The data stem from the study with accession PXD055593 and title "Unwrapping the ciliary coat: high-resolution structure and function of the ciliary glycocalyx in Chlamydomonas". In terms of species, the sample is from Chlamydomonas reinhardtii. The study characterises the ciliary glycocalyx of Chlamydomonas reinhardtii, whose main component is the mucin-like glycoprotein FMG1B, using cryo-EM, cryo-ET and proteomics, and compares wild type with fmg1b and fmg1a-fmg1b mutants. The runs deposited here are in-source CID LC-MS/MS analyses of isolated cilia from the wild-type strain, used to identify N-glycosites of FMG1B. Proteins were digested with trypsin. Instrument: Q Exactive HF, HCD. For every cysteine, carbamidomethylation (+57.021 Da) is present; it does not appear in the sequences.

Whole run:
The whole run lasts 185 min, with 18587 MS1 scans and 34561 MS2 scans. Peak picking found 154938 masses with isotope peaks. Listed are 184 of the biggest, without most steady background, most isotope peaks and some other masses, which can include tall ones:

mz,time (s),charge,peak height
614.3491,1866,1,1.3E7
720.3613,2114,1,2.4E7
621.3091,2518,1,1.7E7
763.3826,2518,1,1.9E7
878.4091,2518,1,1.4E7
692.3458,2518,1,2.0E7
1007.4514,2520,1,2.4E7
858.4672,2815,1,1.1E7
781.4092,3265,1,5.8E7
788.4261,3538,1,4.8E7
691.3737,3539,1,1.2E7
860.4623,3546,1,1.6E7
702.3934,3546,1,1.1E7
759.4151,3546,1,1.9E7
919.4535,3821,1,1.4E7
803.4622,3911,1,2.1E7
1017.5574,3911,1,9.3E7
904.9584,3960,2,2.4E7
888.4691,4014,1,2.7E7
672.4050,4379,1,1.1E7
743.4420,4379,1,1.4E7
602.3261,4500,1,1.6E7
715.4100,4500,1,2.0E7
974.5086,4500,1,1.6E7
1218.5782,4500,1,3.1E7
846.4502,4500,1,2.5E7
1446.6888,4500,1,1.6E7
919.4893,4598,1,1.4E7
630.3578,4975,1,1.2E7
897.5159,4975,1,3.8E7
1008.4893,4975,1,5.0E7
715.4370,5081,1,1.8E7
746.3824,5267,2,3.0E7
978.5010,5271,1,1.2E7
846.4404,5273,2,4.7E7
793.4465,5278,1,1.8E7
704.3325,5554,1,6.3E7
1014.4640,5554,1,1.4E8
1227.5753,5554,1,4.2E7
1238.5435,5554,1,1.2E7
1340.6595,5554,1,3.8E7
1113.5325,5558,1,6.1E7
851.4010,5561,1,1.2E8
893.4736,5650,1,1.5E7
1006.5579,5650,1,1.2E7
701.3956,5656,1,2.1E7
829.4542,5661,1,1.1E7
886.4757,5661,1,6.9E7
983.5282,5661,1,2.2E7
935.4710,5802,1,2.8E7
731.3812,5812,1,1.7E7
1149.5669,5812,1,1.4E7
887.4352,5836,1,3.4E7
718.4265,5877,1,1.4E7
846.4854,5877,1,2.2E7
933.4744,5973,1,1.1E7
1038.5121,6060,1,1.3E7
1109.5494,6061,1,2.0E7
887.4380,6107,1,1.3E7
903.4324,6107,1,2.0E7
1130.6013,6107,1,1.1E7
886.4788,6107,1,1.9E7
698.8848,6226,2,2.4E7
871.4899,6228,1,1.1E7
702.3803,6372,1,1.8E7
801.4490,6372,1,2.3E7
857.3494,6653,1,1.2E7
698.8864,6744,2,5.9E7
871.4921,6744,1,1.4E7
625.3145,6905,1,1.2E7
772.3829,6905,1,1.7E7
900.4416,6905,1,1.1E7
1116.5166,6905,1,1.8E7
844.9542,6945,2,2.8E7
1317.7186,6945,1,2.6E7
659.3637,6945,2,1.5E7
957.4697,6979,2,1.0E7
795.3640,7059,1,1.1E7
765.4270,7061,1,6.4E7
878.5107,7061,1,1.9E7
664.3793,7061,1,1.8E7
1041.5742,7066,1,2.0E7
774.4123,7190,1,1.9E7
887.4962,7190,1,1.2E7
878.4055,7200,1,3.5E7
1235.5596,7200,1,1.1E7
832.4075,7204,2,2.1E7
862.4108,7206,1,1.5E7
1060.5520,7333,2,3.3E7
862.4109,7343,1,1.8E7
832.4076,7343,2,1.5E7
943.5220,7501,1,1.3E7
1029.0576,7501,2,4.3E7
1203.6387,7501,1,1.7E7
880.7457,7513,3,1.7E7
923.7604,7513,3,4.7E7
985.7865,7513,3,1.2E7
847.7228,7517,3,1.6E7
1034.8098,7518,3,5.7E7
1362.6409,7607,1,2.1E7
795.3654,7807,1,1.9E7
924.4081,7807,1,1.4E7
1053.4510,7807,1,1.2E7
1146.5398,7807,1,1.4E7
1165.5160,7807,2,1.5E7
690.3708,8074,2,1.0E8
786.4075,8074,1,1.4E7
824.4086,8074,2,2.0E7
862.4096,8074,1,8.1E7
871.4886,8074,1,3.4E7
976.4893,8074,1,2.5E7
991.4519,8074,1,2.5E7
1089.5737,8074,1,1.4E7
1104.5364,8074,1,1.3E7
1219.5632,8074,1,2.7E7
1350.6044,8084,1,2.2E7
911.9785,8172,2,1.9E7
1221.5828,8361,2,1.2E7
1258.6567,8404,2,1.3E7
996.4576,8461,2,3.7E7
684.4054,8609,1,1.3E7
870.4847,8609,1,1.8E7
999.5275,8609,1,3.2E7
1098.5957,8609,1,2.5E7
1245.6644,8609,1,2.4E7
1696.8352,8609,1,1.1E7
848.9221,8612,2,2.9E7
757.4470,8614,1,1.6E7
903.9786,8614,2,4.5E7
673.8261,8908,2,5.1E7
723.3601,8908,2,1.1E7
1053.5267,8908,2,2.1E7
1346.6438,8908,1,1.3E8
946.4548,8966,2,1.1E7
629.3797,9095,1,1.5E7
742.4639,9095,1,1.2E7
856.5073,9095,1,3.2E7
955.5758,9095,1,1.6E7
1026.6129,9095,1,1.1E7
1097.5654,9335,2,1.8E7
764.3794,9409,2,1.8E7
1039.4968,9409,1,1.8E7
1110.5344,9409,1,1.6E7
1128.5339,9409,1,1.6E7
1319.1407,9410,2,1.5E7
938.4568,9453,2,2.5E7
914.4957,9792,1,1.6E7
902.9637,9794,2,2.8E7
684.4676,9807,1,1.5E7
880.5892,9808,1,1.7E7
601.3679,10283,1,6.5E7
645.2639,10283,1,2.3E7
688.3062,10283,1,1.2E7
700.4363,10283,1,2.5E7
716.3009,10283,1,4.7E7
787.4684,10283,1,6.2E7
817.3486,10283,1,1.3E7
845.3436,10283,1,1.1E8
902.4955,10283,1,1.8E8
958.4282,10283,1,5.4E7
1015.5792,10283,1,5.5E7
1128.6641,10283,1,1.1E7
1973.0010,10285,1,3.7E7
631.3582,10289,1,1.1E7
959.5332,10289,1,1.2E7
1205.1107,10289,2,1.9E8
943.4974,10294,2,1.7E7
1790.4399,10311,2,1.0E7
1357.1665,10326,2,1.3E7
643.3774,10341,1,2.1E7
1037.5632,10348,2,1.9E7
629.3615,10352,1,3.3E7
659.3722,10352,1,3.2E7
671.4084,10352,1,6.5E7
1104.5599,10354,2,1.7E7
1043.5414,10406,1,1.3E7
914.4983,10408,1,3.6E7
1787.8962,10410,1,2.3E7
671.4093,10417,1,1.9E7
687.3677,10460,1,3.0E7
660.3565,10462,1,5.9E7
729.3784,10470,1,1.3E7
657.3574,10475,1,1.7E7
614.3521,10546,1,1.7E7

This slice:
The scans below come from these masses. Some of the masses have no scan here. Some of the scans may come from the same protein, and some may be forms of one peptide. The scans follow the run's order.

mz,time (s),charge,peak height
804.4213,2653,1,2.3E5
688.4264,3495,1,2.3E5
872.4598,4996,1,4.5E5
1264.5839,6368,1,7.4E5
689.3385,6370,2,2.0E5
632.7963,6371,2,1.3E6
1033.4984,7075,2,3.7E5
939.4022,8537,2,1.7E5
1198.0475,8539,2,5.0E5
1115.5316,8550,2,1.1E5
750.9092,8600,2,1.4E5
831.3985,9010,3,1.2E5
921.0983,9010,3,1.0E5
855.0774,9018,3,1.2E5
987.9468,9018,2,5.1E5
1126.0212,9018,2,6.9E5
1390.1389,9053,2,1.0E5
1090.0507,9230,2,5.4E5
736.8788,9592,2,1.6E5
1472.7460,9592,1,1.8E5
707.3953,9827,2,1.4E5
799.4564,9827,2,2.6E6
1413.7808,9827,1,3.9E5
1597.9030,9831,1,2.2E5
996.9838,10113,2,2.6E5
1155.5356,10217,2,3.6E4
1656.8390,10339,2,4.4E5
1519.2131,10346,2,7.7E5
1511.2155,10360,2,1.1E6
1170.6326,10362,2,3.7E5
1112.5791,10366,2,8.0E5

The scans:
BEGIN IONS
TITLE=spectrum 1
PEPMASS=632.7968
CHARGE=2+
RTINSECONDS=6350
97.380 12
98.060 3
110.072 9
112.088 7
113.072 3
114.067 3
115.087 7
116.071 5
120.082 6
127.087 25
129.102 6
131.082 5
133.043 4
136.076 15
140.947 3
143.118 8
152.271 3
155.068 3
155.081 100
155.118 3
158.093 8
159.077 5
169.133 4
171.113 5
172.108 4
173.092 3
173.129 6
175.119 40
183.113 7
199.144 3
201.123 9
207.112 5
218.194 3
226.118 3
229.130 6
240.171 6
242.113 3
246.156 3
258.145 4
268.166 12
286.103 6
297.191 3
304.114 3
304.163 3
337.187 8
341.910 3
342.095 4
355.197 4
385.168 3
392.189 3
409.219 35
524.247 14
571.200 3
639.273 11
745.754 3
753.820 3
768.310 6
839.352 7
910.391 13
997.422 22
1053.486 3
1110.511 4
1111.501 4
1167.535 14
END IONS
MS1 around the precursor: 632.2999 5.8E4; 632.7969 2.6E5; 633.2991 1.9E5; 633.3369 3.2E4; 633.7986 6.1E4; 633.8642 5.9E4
Fragment assignments: 112.088 imm. R-NH3 | 127.087 a2 | 131.082 internal SA-CO | 136.076 imm. Y | 143.118 internal GL-CO | 155.081 b2 | 158.093 y1-NH3 | 159.077 internal SA | 171.113 internal GL | 173.129 internal LS-CO | 175.119 y1 | 183.113 internal LS-H2O | 201.123 internal LS | 229.130 y2-NH3 | 240.171 a3 | 246.156 y2 | 258.145 internal GLS | 268.166 b3 | 337.187 b4-H2O | 355.197 b4 | 392.189 y3-NH3 | 409.219 y3 | 524.247 y4 | 639.273 y5 | 768.310 y6 | 839.352 y7 | 910.391 y8 | 997.422 y9 | 1110.511 y10 | 1167.535 y11
Possible sequences:
  PGLSAAEDDYAR (very strong)
Source protein: Uncharacterized protein (CHLRE_01g017650v5, A0A2K3E5X9)

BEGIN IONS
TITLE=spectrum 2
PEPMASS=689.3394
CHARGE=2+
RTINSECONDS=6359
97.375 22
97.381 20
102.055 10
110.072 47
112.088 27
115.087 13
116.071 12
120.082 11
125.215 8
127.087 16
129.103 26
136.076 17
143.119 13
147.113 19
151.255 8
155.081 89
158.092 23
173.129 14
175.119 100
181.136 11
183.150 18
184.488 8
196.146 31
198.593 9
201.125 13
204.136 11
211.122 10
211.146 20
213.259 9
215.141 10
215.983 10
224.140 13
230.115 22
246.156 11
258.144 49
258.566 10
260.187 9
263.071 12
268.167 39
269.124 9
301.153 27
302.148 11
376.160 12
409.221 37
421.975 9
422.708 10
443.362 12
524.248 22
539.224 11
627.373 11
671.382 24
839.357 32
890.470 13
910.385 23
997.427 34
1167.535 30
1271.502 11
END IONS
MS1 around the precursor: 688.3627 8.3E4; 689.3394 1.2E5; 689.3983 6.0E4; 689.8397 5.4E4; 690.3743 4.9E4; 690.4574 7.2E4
Relative to scan 1, this peptide measures about 113.09 Da heavier. The two peak together, so the shorter may have broken off the longer in the ion source. Shared peaks include that scan's y1, y2, y3, y4, y7, y8, y9 and y11. Moved by the same mass: scan 1's b2 to 268.167 (b3 here).
Fragment assignments: 102.055 imm. E | 112.088 imm. R-NH3 | 136.076 imm. Y | 158.092 y1-NH3 | 175.119 y1 | 183.150 a2 | 211.146 b2 | 230.115 internal SAA | 246.156 y2 | 258.144 internal GLS | 268.167 b3 | 409.221 y3 | 524.248 y4 | 839.357 y7 | 910.385 y8 | 997.427 y9 | 1167.535 y11
Possible sequences:
  LPGLSAAEDDYAR (very strong)
Source protein: Uncharacterized protein (CHLRE_01g017650v5, A0A2K3E5X9)

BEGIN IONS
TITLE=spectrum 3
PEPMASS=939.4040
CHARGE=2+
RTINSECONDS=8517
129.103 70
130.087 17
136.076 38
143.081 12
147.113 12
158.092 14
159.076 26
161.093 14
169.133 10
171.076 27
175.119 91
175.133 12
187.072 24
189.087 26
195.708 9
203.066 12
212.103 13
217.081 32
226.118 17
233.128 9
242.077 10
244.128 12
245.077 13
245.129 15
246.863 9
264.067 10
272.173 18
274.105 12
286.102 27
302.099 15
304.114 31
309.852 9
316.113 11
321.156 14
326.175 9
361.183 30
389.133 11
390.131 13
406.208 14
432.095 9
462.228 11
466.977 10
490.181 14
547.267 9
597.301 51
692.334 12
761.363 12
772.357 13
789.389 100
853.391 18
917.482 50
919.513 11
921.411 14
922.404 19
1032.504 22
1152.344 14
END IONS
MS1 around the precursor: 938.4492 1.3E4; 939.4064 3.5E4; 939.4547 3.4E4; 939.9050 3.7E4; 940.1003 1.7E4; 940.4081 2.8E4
Fragment assignments: 136.076 imm. Y | 158.092 y1-NH3 | 161.093 a2 | 171.076 b2-H2O | 175.119 y1 | 189.087 b2 | 274.105 internal SDA | 286.102 b3-H2O | 302.099 internal DAD | 304.114 b3 | 316.113 internal ADE | 361.183 y3 | 389.133 internal SDAD | 462.228 y4 | 490.181 b5 | 692.334 y6-CH4SO | 789.389 y7-CH4SO | 853.391 y7 | 917.482 y8-CH4SO
Possible sequences:
  TSDADEYDKPFM(+15.99)TGER (strong)
Source protein: isocitrate lyase (CHLRE_06g282800v5, A8J244)

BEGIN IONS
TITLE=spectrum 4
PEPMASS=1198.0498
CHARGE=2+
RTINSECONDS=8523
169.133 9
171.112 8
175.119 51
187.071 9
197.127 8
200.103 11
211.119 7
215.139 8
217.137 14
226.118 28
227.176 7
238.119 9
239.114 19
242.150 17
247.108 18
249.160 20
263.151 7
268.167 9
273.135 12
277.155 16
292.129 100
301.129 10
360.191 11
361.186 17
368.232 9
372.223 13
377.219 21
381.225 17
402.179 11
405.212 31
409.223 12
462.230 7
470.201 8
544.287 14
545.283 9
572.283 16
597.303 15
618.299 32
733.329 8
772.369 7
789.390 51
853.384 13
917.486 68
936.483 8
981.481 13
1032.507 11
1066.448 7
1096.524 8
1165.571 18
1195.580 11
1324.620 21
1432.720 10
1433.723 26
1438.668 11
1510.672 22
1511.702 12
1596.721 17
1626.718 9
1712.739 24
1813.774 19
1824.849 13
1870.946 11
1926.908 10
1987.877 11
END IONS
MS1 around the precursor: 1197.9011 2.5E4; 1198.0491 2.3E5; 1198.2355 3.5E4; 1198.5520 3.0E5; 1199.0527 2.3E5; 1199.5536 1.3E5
Compared with scan 3, the neutral mass is about 517.29 Da heavier. Shared peaks include that scan's y1, y3, y4 and y7.
Fragment assignments: 175.119 y1 | 292.129 b3 | 361.186 y3 | 377.219 a4 | 405.212 b4 | 462.230 y4 | 789.390 y7-CH4SO | 853.384 y7 | 917.486 y8-CH4SO | 981.481 y8 | 1032.507 y9-CH4SO | 1195.580 y10-CH4SO | 1324.620 y11-CH4SO | 1510.672 y13-CH4SO | 1712.739 y15-CH4SO
Possible sequences:
  GAYLLTSDADEYDKPFM(+15.99)TGER (strong)
Source protein: isocitrate lyase (CHLRE_06g282800v5, A8J244)

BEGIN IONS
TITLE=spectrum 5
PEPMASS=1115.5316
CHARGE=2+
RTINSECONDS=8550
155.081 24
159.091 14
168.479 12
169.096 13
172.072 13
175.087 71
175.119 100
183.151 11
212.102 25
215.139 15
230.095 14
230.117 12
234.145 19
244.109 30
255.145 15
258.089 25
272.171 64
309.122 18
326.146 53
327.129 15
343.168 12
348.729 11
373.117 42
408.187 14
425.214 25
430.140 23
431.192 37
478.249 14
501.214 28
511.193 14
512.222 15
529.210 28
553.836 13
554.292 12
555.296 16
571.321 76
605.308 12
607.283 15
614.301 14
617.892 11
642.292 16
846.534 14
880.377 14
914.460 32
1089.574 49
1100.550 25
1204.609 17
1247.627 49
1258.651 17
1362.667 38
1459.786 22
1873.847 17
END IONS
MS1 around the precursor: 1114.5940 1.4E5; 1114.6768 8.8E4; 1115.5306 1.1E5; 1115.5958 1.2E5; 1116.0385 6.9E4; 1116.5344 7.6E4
Fragment assignments: 159.091 imm. W | 175.119 y1 | 212.102 internal PGG | 244.109 b2 | 326.146 internal PGGN | 478.249 y4 | 607.283 y5 | 1089.574 y10 | 1204.609 y11 | 1362.667 y13 | 1873.847 y19
Possible sequences:
  WGLPGGNADSADAGLLQETAMR (strong)
Source protein: Nudix hydrolase domain-containing protein (CHLRE_12g551800v5, A0A2K3D649)

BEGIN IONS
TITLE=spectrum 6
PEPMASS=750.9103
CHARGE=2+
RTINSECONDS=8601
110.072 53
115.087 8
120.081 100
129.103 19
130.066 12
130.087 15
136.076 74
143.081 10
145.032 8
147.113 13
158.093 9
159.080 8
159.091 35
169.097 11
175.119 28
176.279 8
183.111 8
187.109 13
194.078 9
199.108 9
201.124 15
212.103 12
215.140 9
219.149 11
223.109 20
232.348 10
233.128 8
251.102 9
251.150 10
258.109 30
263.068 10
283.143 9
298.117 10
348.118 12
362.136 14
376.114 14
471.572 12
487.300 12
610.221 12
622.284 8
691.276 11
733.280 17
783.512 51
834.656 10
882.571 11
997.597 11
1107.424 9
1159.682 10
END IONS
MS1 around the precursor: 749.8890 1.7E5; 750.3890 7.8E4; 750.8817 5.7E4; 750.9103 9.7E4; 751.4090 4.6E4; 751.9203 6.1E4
Fragment assignments: 115.087 a2 | 143.081 b2 | 158.093 y1-NH3 | 175.119 y1 | 258.109 b3 | 783.512 y7 | 882.571 y8 | 997.597 y9
Possible sequences:
  AADVM(+15.99)DVPTLIIAR (strong)
Source protein: isocitrate lyase (CHLRE_06g282800v5, A8J244)

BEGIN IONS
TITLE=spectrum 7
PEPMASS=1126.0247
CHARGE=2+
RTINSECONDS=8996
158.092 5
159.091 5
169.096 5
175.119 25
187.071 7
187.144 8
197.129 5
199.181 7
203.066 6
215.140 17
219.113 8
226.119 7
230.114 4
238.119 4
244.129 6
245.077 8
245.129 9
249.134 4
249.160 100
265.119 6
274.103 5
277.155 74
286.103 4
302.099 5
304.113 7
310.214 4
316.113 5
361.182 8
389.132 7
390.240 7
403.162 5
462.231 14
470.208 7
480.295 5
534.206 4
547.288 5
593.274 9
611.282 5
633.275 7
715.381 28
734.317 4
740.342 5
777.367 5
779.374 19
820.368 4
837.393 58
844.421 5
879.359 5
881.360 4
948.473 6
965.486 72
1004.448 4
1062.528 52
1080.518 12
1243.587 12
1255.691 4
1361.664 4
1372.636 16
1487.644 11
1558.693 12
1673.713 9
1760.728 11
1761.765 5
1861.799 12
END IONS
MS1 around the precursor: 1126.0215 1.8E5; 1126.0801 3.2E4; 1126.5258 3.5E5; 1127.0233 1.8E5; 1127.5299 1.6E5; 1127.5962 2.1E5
Compared with scan 4, the neutral mass is about 144.05 Da lighter. The peaks in common include that scan's y1, y3 and y4.
Fragment assignments: 158.092 y1-NH3 | 175.119 y1 | 187.071 internal DA | 187.144 internal LT-CO | 197.129 internal LT-H2O | 203.066 internal SD | 215.140 internal LT | 244.129 internal DK | 245.077 internal DE | 245.129 internal PF | 249.160 a2 | 274.103 internal SDA | 277.155 b2 | 286.103 internal TSD-H2O | 302.099 internal DAD | 304.113 internal TSD | 316.113 internal ADE | 361.182 y3 | 389.132 internal SDAD | 390.240 b3 | 462.231 y4 | 593.274 y5 | 740.342 y6 | 820.368 y7-NH3 | 837.393 y7 | 948.473 y8-NH3 | 965.486 y8 | 1080.518 y9 | 1243.587 y10 | 1372.636 y11 | 1487.644 y12 | 1558.693 y13 | 1673.713 y14 | 1760.728 y15 | 1861.799 y16
Possible sequences:
  YLLTSDADEYDKPFMTGER (very strong)
Source protein: isocitrate lyase (CHLRE_06g282800v5, A8J244)

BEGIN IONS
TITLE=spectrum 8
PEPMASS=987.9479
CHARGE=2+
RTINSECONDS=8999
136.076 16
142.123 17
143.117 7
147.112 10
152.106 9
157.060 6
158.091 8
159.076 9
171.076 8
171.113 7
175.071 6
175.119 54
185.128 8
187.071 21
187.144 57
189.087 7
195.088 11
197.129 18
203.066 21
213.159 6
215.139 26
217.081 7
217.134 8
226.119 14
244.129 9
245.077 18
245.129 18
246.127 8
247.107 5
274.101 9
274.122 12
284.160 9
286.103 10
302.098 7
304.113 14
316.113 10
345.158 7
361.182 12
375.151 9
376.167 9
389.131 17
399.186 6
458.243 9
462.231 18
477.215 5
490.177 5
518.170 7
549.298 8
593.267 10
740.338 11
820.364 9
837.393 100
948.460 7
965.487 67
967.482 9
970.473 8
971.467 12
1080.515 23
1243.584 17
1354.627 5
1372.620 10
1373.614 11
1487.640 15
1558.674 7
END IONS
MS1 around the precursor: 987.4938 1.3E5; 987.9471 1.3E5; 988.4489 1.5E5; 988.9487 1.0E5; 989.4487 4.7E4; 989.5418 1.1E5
Relative to scan 7, the neutral mass is about 276.15 Da lighter. The two peak together, so the shorter may have broken off the longer in the ion source. The peaks in common include scan 7's y6, y7, y8, y9, y10, y11, y12 and y13.
Fragment assignments: 136.076 imm. Y | 158.091 y1-NH3 | 159.076 internal TG | 171.076 internal TS-H2O | 175.071 internal SD-CO | 175.119 y1 | 187.071 internal DA | 187.144 a2 | 189.087 internal TS | 197.129 b2-H2O | 203.066 internal SD | 215.139 b2 | 217.081 internal DE-CO | 217.134 internal PF-CO | 244.129 internal DK | 245.077 internal DE | 245.129 internal PF | 274.101 internal SDA | 284.160 b3-H2O | 286.103 internal TSD-H2O | 302.098 internal DAD | 304.113 internal TSD | 316.113 internal ADE | 361.182 y3 | 375.151 internal TSDA | 376.167 internal PFM | 389.131 internal SDAD | 399.186 b4-H2O | 462.231 y4 | 477.215 internal PFMT | 593.267 y5 | 740.338 y6 | 820.364 y7-NH3 | 837.393 y7 | 948.460 y8-NH3 | 965.487 y8 | 1080.515 y9 | 1243.584 y10 | 1372.620 y11 | 1373.614 y11 iso1 | 1487.640 y12 | 1558.674 y13
Possible sequences:
  LTSDADEYDKPFMTGER (very strong)
Source protein: isocitrate lyase (CHLRE_06g282800v5, A8J244)

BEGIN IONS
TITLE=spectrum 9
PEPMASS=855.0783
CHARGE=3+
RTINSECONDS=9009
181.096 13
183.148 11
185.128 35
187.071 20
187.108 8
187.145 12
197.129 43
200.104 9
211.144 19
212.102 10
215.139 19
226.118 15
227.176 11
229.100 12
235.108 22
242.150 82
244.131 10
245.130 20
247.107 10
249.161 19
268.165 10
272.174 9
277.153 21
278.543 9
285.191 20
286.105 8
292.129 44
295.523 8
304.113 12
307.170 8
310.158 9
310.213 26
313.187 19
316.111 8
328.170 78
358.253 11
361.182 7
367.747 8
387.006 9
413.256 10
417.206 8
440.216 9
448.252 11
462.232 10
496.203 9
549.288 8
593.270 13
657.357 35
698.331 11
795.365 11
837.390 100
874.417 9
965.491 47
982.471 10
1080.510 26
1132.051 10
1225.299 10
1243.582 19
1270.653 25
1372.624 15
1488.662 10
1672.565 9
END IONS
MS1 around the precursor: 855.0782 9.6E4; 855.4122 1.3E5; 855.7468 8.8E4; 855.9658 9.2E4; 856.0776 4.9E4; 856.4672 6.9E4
Relative to scan 7, the neutral mass is about 312.18 Da heavier. The two peak together, so the shorter may have broken off the longer in the ion source. Shared peaks include that scan's y3, y4, y5, y7, y8, y9, y10 and y11.
Fragment assignments: 181.096 y3^2 | 185.128 b2 | 242.150 b3 | 285.191 a4 | 286.105 internal TSD-H2O | 292.129 internal GAY | 304.113 internal TSD | 313.187 b4 | 316.111 internal ADE | 361.182 y3 | 462.232 y4 | 593.270 y5 | 837.390 y7 | 965.491 y8 | 1080.510 y9 | 1243.582 y10 | 1372.624 y11
Possible sequences:
  ALGAYLLTSDADEYDKPFMTGER (very strong)
Source protein: isocitrate lyase (CHLRE_06g282800v5, A8J244)

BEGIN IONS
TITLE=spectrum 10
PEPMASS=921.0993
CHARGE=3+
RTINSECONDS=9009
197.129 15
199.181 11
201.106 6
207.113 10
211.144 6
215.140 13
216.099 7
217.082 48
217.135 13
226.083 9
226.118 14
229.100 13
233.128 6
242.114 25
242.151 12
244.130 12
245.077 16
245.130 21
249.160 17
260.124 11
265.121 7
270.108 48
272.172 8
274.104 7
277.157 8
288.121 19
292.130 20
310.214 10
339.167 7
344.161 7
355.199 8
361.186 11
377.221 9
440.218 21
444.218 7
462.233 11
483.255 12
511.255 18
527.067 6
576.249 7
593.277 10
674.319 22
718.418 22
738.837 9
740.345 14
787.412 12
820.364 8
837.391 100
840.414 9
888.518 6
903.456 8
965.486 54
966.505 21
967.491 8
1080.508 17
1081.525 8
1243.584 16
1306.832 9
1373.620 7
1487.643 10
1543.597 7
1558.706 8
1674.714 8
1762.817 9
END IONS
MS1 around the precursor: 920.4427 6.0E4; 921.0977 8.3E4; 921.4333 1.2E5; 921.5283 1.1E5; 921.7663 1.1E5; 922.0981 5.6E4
Fragment assignments: no ion series assigned
Possible sequences: unidentified

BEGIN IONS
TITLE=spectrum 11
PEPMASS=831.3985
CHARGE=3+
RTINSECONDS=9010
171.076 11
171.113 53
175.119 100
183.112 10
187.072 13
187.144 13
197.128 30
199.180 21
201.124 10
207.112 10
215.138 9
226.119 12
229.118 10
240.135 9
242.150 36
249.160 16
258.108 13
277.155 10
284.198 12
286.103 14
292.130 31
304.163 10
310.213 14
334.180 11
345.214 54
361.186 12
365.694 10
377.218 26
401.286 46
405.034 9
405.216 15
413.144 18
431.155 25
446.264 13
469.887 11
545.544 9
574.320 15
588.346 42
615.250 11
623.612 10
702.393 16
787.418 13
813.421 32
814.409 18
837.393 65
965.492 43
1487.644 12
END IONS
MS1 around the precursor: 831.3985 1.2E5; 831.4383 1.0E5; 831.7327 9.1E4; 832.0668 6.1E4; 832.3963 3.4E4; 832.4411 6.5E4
Relative to scan 9, this peptide measures about 71.04 Da lighter. Recurring here: that scan's y3, y7 and y8. Shifted by that mass: that scan's b3 to 171.113 (b2 here), b4 to 242.150 (b3 here).
Fragment assignments: 171.113 b2 | 175.119 y1 | 242.150 b3 | 292.130 internal GAY | 304.163 y2 | 361.186 y3 | 377.218 a4 | 405.216 b4 | 837.393 y7 | 965.492 y8 | 1487.644 y12
Possible sequences:
  LGAYLLTSDADEYDKPFMTGER (strong)
Source protein: isocitrate lyase (CHLRE_06g282800v5, A8J244)

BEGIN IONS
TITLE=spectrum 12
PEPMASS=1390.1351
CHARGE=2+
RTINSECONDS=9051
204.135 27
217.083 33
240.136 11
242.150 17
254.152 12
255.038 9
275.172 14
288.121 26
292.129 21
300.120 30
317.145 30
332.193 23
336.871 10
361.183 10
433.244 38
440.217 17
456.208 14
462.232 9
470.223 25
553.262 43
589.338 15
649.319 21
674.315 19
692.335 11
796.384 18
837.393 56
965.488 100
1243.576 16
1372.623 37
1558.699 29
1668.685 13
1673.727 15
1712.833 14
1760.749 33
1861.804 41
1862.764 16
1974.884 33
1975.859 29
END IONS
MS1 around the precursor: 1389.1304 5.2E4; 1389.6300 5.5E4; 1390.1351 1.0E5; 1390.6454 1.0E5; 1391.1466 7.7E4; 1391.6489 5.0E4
Relative to scan 9, this peptide measures about 216.04 Da heavier. The peaks in common include that scan's y3, y4, y7, y8, y10 and y11.
Fragment assignments: 217.083 b2 | 242.150 internal ALG | 288.121 b3 | 292.129 internal GAY | 361.183 y3 | 440.217 b5-H2O | 462.232 y4 | 674.315 b7-H2O | 692.335 b7 | 837.393 y7 | 965.488 y8 | 1243.576 y10 | 1372.623 y11 | 1558.699 y13 | 1673.727 y14 | 1760.749 y15 | 1861.804 y16 | 1974.884 y17
Possible sequences:
  TDALGAYLLTSDADEYDKPFMTGER (strong)
Source protein: isocitrate lyase (CHLRE_06g282800v5, A8J244)

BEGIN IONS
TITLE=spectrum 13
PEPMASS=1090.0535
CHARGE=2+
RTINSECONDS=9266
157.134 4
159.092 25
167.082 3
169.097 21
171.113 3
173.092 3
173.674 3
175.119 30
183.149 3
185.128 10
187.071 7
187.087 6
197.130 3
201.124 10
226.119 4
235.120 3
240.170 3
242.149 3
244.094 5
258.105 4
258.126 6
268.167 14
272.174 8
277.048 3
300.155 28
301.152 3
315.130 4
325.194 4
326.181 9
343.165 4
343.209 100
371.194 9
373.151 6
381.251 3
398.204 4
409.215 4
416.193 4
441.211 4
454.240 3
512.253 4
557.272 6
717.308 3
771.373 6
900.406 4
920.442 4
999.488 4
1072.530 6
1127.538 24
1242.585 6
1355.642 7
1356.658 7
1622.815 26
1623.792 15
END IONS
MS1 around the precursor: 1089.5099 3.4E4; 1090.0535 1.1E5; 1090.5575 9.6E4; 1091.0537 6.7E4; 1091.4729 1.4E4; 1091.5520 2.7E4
Fragment assignments: 157.134 a2 | 159.092 imm. W | 169.097 internal PA | 171.113 internal AV | 175.119 y1 | 185.128 b2 | 187.071 internal AD | 244.094 internal DGA | 258.126 internal AW | 268.167 internal PAV | 300.155 b3 | 326.181 y3-NH3 | 343.209 y3 | 371.194 b4 | 373.151 internal DAW | 381.251 internal PAVL | 441.211 y4-NH3 | 557.272 b5 | 771.373 y8 | 900.406 y9 | 999.488 y10 | 1127.538 y12 | 1242.585 y13 | 1355.642 y14 | 1622.815 y17
Possible sequences:
  LADAWPAVLDGAVEQAGGDPAR (very strong)
Source protein: Uncharacterized protein (CHLRE_01g017650v5, A0A2K3E5X9)

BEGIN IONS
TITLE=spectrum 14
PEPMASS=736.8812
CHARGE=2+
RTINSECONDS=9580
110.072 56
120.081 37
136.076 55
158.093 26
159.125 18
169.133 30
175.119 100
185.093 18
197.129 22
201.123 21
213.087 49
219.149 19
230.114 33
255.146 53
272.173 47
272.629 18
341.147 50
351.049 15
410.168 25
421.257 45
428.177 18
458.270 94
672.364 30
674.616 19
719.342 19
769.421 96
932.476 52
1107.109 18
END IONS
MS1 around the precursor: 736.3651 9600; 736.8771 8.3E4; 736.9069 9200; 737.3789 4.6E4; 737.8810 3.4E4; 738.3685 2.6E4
Fragment assignments: 136.076 imm. Y | 158.093 y1-NH3 | 169.133 internal PV-CO | 175.119 y1 | 185.093 a2 | 197.129 internal PV | 201.123 internal SL | 213.087 b2 | 255.146 y2-NH3 | 272.173 y2 | 341.147 b3 | 410.168 b4-H2O | 428.177 b4 | 458.270 y4 | 672.364 y6 | 769.421 y7 | 932.476 y8
Possible sequences:
  PDQSLYPVDSVPR (very strong)
Source protein: isocitrate lyase (CHLRE_06g282800v5, A8J244)

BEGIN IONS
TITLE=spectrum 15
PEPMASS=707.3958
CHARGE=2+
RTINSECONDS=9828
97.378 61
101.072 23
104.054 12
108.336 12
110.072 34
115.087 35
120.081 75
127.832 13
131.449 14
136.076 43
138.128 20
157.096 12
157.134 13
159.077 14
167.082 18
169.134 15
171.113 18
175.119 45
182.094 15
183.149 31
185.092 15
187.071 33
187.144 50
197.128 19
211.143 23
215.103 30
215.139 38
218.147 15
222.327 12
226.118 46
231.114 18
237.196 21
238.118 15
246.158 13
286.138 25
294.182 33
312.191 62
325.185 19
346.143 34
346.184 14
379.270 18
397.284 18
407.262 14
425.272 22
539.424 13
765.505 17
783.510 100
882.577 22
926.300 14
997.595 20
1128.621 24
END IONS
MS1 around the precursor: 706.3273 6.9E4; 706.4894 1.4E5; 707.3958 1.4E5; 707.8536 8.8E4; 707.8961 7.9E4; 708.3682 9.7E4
Relative to scan 6, the neutral mass is about 87.03 Da lighter. Shared peaks include that scan's y1, y7, y8 and y9.
Fragment assignments: 104.054 imm. M | 159.077 a2 | 175.119 y1 | 187.071 b2 | 246.158 y2 | 286.138 b3 | 294.182 internal PTL-H2O | 312.191 internal PTL | 346.143 internal DVM | 765.505 y7-H2O | 783.510 y7 | 882.577 y8 | 997.595 y9
Possible sequences:
  ADVMDVPTLIIAR (very strong)
Source protein: isocitrate lyase (CHLRE_06g282800v5, A8J244)

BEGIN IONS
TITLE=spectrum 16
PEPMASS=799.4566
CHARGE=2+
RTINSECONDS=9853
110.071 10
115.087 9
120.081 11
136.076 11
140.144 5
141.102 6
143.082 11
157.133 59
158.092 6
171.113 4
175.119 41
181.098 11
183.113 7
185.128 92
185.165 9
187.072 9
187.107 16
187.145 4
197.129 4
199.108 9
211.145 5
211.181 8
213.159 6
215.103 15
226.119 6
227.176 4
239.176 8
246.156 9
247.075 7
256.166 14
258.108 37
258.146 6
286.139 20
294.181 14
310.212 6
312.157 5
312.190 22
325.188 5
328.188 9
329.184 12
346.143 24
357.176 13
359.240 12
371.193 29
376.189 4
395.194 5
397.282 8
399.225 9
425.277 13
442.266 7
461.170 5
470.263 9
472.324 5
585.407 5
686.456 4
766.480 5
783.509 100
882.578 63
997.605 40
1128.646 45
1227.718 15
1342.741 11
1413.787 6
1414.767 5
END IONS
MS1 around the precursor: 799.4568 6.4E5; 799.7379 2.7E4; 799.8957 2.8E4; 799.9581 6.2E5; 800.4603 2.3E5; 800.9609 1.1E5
Compared with scan 15, the neutral mass is about 184.12 Da heavier. The two peak together, so the shorter may have broken off the longer in the ion source. Shared peaks include that scan's y1, y2, y7, y8 and y9. Moved by the same mass: that scan's b2 to 371.193 (b4 here), b3 to 470.263 (b5 here).
Fragment assignments: 115.087 internal AA-CO | 143.082 internal AA | 157.133 a2 | 158.092 y1-NH3 | 171.113 internal PT-CO | 175.119 y1 | 181.098 internal PT-H2O | 185.128 b2 | 187.072 internal AD | 187.107 internal DV-CO | 197.129 internal VP | 199.108 internal PT | 215.103 internal DV | 227.176 internal LI | 246.156 y2 | 247.075 internal MD | 256.166 b3 | 258.108 internal AAD | 286.139 internal ADV | 294.181 internal PTL-H2O | 312.157 internal DVP | 312.190 internal PTL | 346.143 internal DVM | 357.176 internal AADV | 359.240 y3 | 371.193 b4 | 425.277 internal PTLI | 442.266 a5 | 461.170 internal DVMD | 470.263 b5 | 472.324 y4 | 585.407 y5 | 686.456 y6 | 766.480 y7-NH3 | 783.509 y7 | 882.578 y8 | 997.605 y9 | 1128.646 y10 | 1227.718 y11 | 1342.741 y12 | 1413.787 y13
Possible sequences:
  LAADVMDVPTLIIAR (very strong)
Source protein: isocitrate lyase (CHLRE_06g282800v5, A8J244)

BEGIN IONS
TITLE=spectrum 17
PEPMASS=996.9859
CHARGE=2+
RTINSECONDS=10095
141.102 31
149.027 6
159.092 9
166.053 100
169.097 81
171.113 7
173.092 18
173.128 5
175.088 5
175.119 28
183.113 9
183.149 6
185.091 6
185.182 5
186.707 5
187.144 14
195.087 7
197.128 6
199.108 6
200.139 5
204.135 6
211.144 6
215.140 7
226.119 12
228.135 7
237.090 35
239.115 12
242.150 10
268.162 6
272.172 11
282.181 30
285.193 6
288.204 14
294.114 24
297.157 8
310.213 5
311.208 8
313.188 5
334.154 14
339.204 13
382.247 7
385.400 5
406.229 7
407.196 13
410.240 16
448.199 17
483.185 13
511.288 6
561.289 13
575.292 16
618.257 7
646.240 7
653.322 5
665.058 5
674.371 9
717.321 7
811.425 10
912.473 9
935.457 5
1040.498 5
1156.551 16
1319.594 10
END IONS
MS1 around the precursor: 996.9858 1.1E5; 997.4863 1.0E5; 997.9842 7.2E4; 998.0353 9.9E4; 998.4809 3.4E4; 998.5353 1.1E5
Fragment assignments: 159.092 imm. W | 166.053 y1 | 173.092 y2-CH4SO | 237.090 y2 | 242.150 internal ALG | 282.181 internal PAL | 294.114 y3 | 313.188 internal ALGA | 334.154 b2 | 339.204 internal PALG | 407.196 y4 | 410.240 internal PALGA | 448.199 b3 | 483.185 internal HTED | 511.288 y6-CH4SO | 561.289 b4 | 575.292 y6 | 674.371 b5 | 811.425 b6 | 912.473 b7 | 1156.551 b9 | 1319.594 b10
Possible sequences:
  FWNLLHTEDYVPALGAM(+15.99) (very strong)
Source protein: isocitrate lyase (CHLRE_06g282800v5, A8J244)

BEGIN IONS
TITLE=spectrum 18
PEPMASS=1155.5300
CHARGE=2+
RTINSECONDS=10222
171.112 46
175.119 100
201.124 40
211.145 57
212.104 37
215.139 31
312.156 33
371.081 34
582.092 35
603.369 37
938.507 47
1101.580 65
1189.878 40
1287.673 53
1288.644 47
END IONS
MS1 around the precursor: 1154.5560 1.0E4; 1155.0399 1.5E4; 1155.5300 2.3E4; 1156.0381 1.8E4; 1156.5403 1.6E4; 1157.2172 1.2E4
Fragment assignments: 171.112 b2 | 175.119 y1 | 201.124 internal VT | 603.369 y5 | 938.507 y8 | 1101.580 y9 | 1287.673 y10
Possible sequences:
  AVTSGDGM(+15.99)TADWYSFTPAFLR with an M+1 precursor (strong)
Source protein: GMP synthase [glutamine-hydrolyzing] (CHLRE_02g092900v5, Q84UB2)

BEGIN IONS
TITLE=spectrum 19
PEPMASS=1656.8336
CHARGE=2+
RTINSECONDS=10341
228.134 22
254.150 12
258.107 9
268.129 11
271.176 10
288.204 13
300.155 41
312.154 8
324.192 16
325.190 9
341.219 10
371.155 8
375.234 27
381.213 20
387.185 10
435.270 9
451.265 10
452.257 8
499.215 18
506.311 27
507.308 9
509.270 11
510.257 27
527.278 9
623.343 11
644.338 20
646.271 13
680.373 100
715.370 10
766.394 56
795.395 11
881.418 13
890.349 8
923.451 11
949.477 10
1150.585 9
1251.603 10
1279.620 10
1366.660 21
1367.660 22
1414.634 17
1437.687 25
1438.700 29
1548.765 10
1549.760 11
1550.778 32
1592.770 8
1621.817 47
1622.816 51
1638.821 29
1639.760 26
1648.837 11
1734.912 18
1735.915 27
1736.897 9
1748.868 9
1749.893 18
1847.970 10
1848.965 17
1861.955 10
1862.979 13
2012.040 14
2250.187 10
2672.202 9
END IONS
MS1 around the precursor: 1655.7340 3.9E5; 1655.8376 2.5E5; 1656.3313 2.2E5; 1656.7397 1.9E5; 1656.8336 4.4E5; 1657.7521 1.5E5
Fragment assignments: 228.134 b2 | 271.176 y2-NH3 | 288.204 y2 | 300.155 internal LGE | 324.192 b3-NH3 | 341.219 b3 | 381.213 b4-NH3 | 387.185 internal GEIS | 451.265 y3 | 509.270 b5-H2O | 510.257 b5-NH3 | 527.278 b5 | 623.343 y5 | 680.373 y6 | 795.395 y7 | 923.451 y8 | 1150.585 y10 | 1279.620 y11 | 1366.660 y12 | 1367.660 y12 iso1 | 1437.687 y13 | 1438.700 y13 iso1 | 1550.778 y14 | 1621.817 y15 | 1622.816 y15 iso1 | 1734.912 y16 | 1735.915 y16 iso1 | 1847.970 y17 | 1848.965 y17 iso1
Possible sequences:
  QVLGEISADEEEYLIALASEQVQDGTAYIR with an M+2 precursor (very strong)
Source protein: Uncharacterized protein (CHLRE_01g017650v5, A0A2K3E5X9)

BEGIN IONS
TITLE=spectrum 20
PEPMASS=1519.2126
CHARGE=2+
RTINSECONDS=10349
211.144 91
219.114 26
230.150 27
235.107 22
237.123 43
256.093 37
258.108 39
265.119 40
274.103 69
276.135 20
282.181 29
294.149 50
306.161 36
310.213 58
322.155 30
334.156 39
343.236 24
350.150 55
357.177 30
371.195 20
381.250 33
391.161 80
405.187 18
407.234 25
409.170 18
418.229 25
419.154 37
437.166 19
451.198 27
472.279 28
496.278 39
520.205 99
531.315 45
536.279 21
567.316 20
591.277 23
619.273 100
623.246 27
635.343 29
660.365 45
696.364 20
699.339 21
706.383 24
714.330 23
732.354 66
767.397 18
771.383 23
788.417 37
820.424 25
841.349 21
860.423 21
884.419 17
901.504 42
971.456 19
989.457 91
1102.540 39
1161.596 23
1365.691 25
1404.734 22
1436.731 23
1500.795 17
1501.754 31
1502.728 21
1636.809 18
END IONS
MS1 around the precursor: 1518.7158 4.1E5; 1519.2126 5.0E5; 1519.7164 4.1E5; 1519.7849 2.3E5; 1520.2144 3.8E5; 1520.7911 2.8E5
Fragment assignments: 230.150 y2-CH4SO | 256.093 b3-H2O | 274.103 b3 | 294.149 y2 | 343.236 y3-CH4SO | 407.234 y3 | 409.170 a4 | 419.154 b4-H2O | 437.166 b4 | 472.279 y4-CH4SO | 536.279 y4 | 623.246 b5 | 635.343 y5-CH4SO | 699.339 y5 | 820.424 y7-CH4SO | 841.349 b7 | 884.419 y7 | 1161.596 y11-CH4SO
Possible sequences:
  GDTYWFAPIVADAEAGFGGNLNAYELM(+15.99)K with an M+1 precursor (moderate)
  GDTYWFAPIVADAEAGFGGN(+0.98)LNAYELM(+15.99)K (very weak)
Source protein: isocitrate lyase (CHLRE_06g282800v5, A8J244)

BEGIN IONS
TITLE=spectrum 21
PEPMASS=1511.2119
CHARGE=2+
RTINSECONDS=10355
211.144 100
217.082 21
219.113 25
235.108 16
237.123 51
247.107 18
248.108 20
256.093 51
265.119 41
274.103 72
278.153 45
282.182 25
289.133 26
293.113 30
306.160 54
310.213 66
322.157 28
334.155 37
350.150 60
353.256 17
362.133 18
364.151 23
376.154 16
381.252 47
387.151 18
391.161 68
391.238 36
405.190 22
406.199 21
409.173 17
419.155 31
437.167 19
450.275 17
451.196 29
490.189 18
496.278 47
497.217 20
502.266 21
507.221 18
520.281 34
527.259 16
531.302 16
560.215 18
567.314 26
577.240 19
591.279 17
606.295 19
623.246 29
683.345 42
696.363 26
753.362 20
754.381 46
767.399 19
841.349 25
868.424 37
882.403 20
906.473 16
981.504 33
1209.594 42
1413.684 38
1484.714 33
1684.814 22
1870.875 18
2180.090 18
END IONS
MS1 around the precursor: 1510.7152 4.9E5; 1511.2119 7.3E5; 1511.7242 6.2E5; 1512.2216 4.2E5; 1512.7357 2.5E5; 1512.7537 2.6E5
Fragment assignments: 256.093 b3-H2O | 274.103 b3 | 278.153 y2 | 282.182 internal API | 310.213 internal PIV | 364.151 internal AYE | 381.252 internal APIV | 387.151 internal ADAE | 391.238 y3 | 405.190 internal WFA | 406.199 internal YEL | 409.173 a4 | 419.155 b4-H2O | 437.167 b4 | 451.196 internal TYW | 496.278 internal PIVAD | 497.217 internal YWF | 502.266 y4-H2O | 520.281 y4 | 567.314 internal PIVADA | 623.246 b5 | 683.345 y5 | 754.381 y6 | 841.349 b7 | 868.424 y7 | 981.504 y8 | 1209.594 y11 | 1413.684 y13 | 1484.714 y14 | 1684.814 y16 | 1870.875 y18 | 2180.090 y21
Possible sequences:
  GDTYWFAPIVADAEAGFGGNLNAYELMK with an M+1 precursor (very strong)
Source protein: isocitrate lyase (CHLRE_06g282800v5, A8J244)

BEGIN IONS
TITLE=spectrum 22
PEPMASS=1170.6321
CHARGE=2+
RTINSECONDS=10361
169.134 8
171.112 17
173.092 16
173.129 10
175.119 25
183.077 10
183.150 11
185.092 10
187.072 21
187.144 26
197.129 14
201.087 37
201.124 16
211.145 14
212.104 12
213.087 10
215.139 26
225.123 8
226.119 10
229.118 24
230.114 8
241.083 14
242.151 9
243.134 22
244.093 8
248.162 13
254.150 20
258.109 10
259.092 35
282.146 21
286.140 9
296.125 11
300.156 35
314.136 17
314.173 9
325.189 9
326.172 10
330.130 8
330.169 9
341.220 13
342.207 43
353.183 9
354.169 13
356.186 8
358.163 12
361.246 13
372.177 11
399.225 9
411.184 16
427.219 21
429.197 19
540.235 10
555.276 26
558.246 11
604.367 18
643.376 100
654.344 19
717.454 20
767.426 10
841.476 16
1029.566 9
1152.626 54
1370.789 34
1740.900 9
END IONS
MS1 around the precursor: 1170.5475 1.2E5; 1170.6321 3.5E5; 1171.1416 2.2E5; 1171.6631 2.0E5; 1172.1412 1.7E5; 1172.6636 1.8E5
Fragment assignments: 173.092 a2 | 183.077 b2-H2O | 201.087 b2 | 248.162 y2 | 282.146 b3-H2O | 296.125 internal PSE-H2O | 300.156 b3 | 314.136 internal PSE | 330.169 internal SEL | 341.220 internal LQV | 354.169 internal EEL-H2O | 358.163 internal VEE | 361.246 y3 | 372.177 internal EEL | 411.184 b4-H2O | 427.219 internal ELPS | 429.197 b4 | 540.235 b5-H2O | 555.276 internal PSELQ | 558.246 b5 | 604.367 y6 | 654.344 internal PSELQV | 717.454 y7 | 1370.789 y13
Possible sequences:
  EAVEELGELPSELQVLGSVLTK (strong)
Source protein: Nudix hydrolase domain-containing protein (CHLRE_12g551800v5, A0A2K3D649)

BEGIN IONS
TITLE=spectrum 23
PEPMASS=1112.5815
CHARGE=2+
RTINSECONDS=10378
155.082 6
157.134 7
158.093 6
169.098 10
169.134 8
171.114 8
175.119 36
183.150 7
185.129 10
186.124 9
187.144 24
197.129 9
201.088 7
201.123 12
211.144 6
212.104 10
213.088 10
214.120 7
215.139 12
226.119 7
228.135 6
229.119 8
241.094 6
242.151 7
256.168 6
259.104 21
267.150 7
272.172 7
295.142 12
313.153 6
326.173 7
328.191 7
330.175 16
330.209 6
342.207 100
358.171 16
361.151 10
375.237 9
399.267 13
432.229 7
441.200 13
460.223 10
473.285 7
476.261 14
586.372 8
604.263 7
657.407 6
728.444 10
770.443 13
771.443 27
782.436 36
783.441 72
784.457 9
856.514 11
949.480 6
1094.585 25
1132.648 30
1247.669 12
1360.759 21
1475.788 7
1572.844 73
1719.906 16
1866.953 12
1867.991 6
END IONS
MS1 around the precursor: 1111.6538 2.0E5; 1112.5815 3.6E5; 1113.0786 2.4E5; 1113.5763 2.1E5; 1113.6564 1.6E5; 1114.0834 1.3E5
Fragment assignments: 158.093 y1-NH3 | 175.119 y1 | 241.094 b3-H2O | 256.168 internal AAL | 259.104 b3 | 326.173 internal PDL | 330.175 a4 | 358.171 b4 | 441.200 internal PDLD | 473.285 y4 | 586.372 y5 | 604.263 internal PDLDY | 657.407 y6 | 728.444 y7 | 1132.648 y10 | 1247.669 y11 | 1360.759 y12 | 1475.788 y13 | 1572.844 y14 | 1719.906 y15
Possible sequences:
  GSNVFFPDLDYLQAALLQGR (very strong)
Source protein: Uncharacterized protein (CHLRE_01g017650v5, A0A2K3E5X9)

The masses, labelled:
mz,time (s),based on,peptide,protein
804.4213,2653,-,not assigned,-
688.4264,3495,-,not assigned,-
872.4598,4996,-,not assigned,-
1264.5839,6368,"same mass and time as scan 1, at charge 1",PGLSAAEDDYAR,Uncharacterized protein (A0A2K3E5X9)
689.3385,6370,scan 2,LPGLSAAEDDYAR,Uncharacterized protein (A0A2K3E5X9)
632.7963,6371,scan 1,PGLSAAEDDYAR,Uncharacterized protein (A0A2K3E5X9)
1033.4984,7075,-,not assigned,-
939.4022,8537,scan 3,TSDADEYDKPFM(+15.99)TGER,isocitrate lyase (A8J244)
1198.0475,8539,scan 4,GAYLLTSDADEYDKPFM(+15.99)TGER,isocitrate lyase (A8J244)
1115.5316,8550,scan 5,WGLPGGNADSADAGLLQETAMR,Nudix hydrolase domain-containing protein (A0A2K3D649)
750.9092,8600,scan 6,AADVM(+15.99)DVPTLIIAR,isocitrate lyase (A8J244)
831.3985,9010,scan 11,LGAYLLTSDADEYDKPFMTGER,isocitrate lyase (A8J244)
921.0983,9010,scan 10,not assigned,-
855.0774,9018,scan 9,ALGAYLLTSDADEYDKPFMTGER,isocitrate lyase (A8J244)
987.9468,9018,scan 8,LTSDADEYDKPFMTGER,isocitrate lyase (A8J244)
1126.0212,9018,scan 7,YLLTSDADEYDKPFMTGER,isocitrate lyase (A8J244)
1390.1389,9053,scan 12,TDALGAYLLTSDADEYDKPFMTGER,isocitrate lyase (A8J244)
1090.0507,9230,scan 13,LADAWPAVLDGAVEQAGGDPAR,Uncharacterized protein (A0A2K3E5X9)
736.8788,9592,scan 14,PDQSLYPVDSVPR,isocitrate lyase (A8J244)
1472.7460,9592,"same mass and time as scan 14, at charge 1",PDQSLYPVDSVPR,isocitrate lyase (A8J244)
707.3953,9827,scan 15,ADVMDVPTLIIAR,isocitrate lyase (A8J244)
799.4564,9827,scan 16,LAADVMDVPTLIIAR,isocitrate lyase (A8J244)
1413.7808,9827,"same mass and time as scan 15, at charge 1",ADVMDVPTLIIAR,isocitrate lyase (A8J244)
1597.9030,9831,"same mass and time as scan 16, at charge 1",LAADVMDVPTLIIAR,isocitrate lyase (A8J244)
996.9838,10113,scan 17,FWNLLHTEDYVPALGAM(+15.99),isocitrate lyase (A8J244)
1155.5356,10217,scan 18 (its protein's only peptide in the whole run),AVTSGDGM(+15.99)TADWYSFTPAFLR with an M+1 precursor,GMP synthase [glutamine-hydrolyzing] (Q84UB2) (rests on one peptide)
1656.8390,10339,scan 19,QVLGEISADEEEYLIALASEQVQDGTAYIR with an M+2 precursor,Uncharacterized protein (A0A2K3E5X9)
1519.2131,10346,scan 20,GDTYWFAPIVADAEAGFGGNLNAYELM(+15.99)K with an M+1 precursor (uncertain),isocitrate lyase (A8J244)
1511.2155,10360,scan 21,GDTYWFAPIVADAEAGFGGNLNAYELMK with an M+1 precursor,isocitrate lyase (A8J244)
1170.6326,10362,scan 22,EAVEELGELPSELQVLGSVLTK,Nudix hydrolase domain-containing protein (A0A2K3D649)
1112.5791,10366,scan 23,GSNVFFPDLDYLQAALLQGR,Uncharacterized protein (A0A2K3E5X9)

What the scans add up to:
- Scans 1, 2, 13, 19 and 23: 5 peptides of Uncharacterized protein (CHLRE_01g017650v5, A0A2K3E5X9). These scans cover residues 24-45, 59-71, 83-102 and 195-224 of its 274 residues.
- Scans 3, 4, 6, 7, 8, 9, 11, 12, 14, 15, 16, 17, 20 and 21: 13 peptides of isocitrate lyase (CHLRE_06g282800v5, A8J244). These scans cover residues 44-60, 95-107, 129-156 and 201-240 of its 417 residues.
- Scans 5 and 22: 2 peptides of Nudix hydrolase domain-containing protein (CHLRE_12g551800v5, A0A2K3D649). These scans cover residues 38-81 of its 304 residues.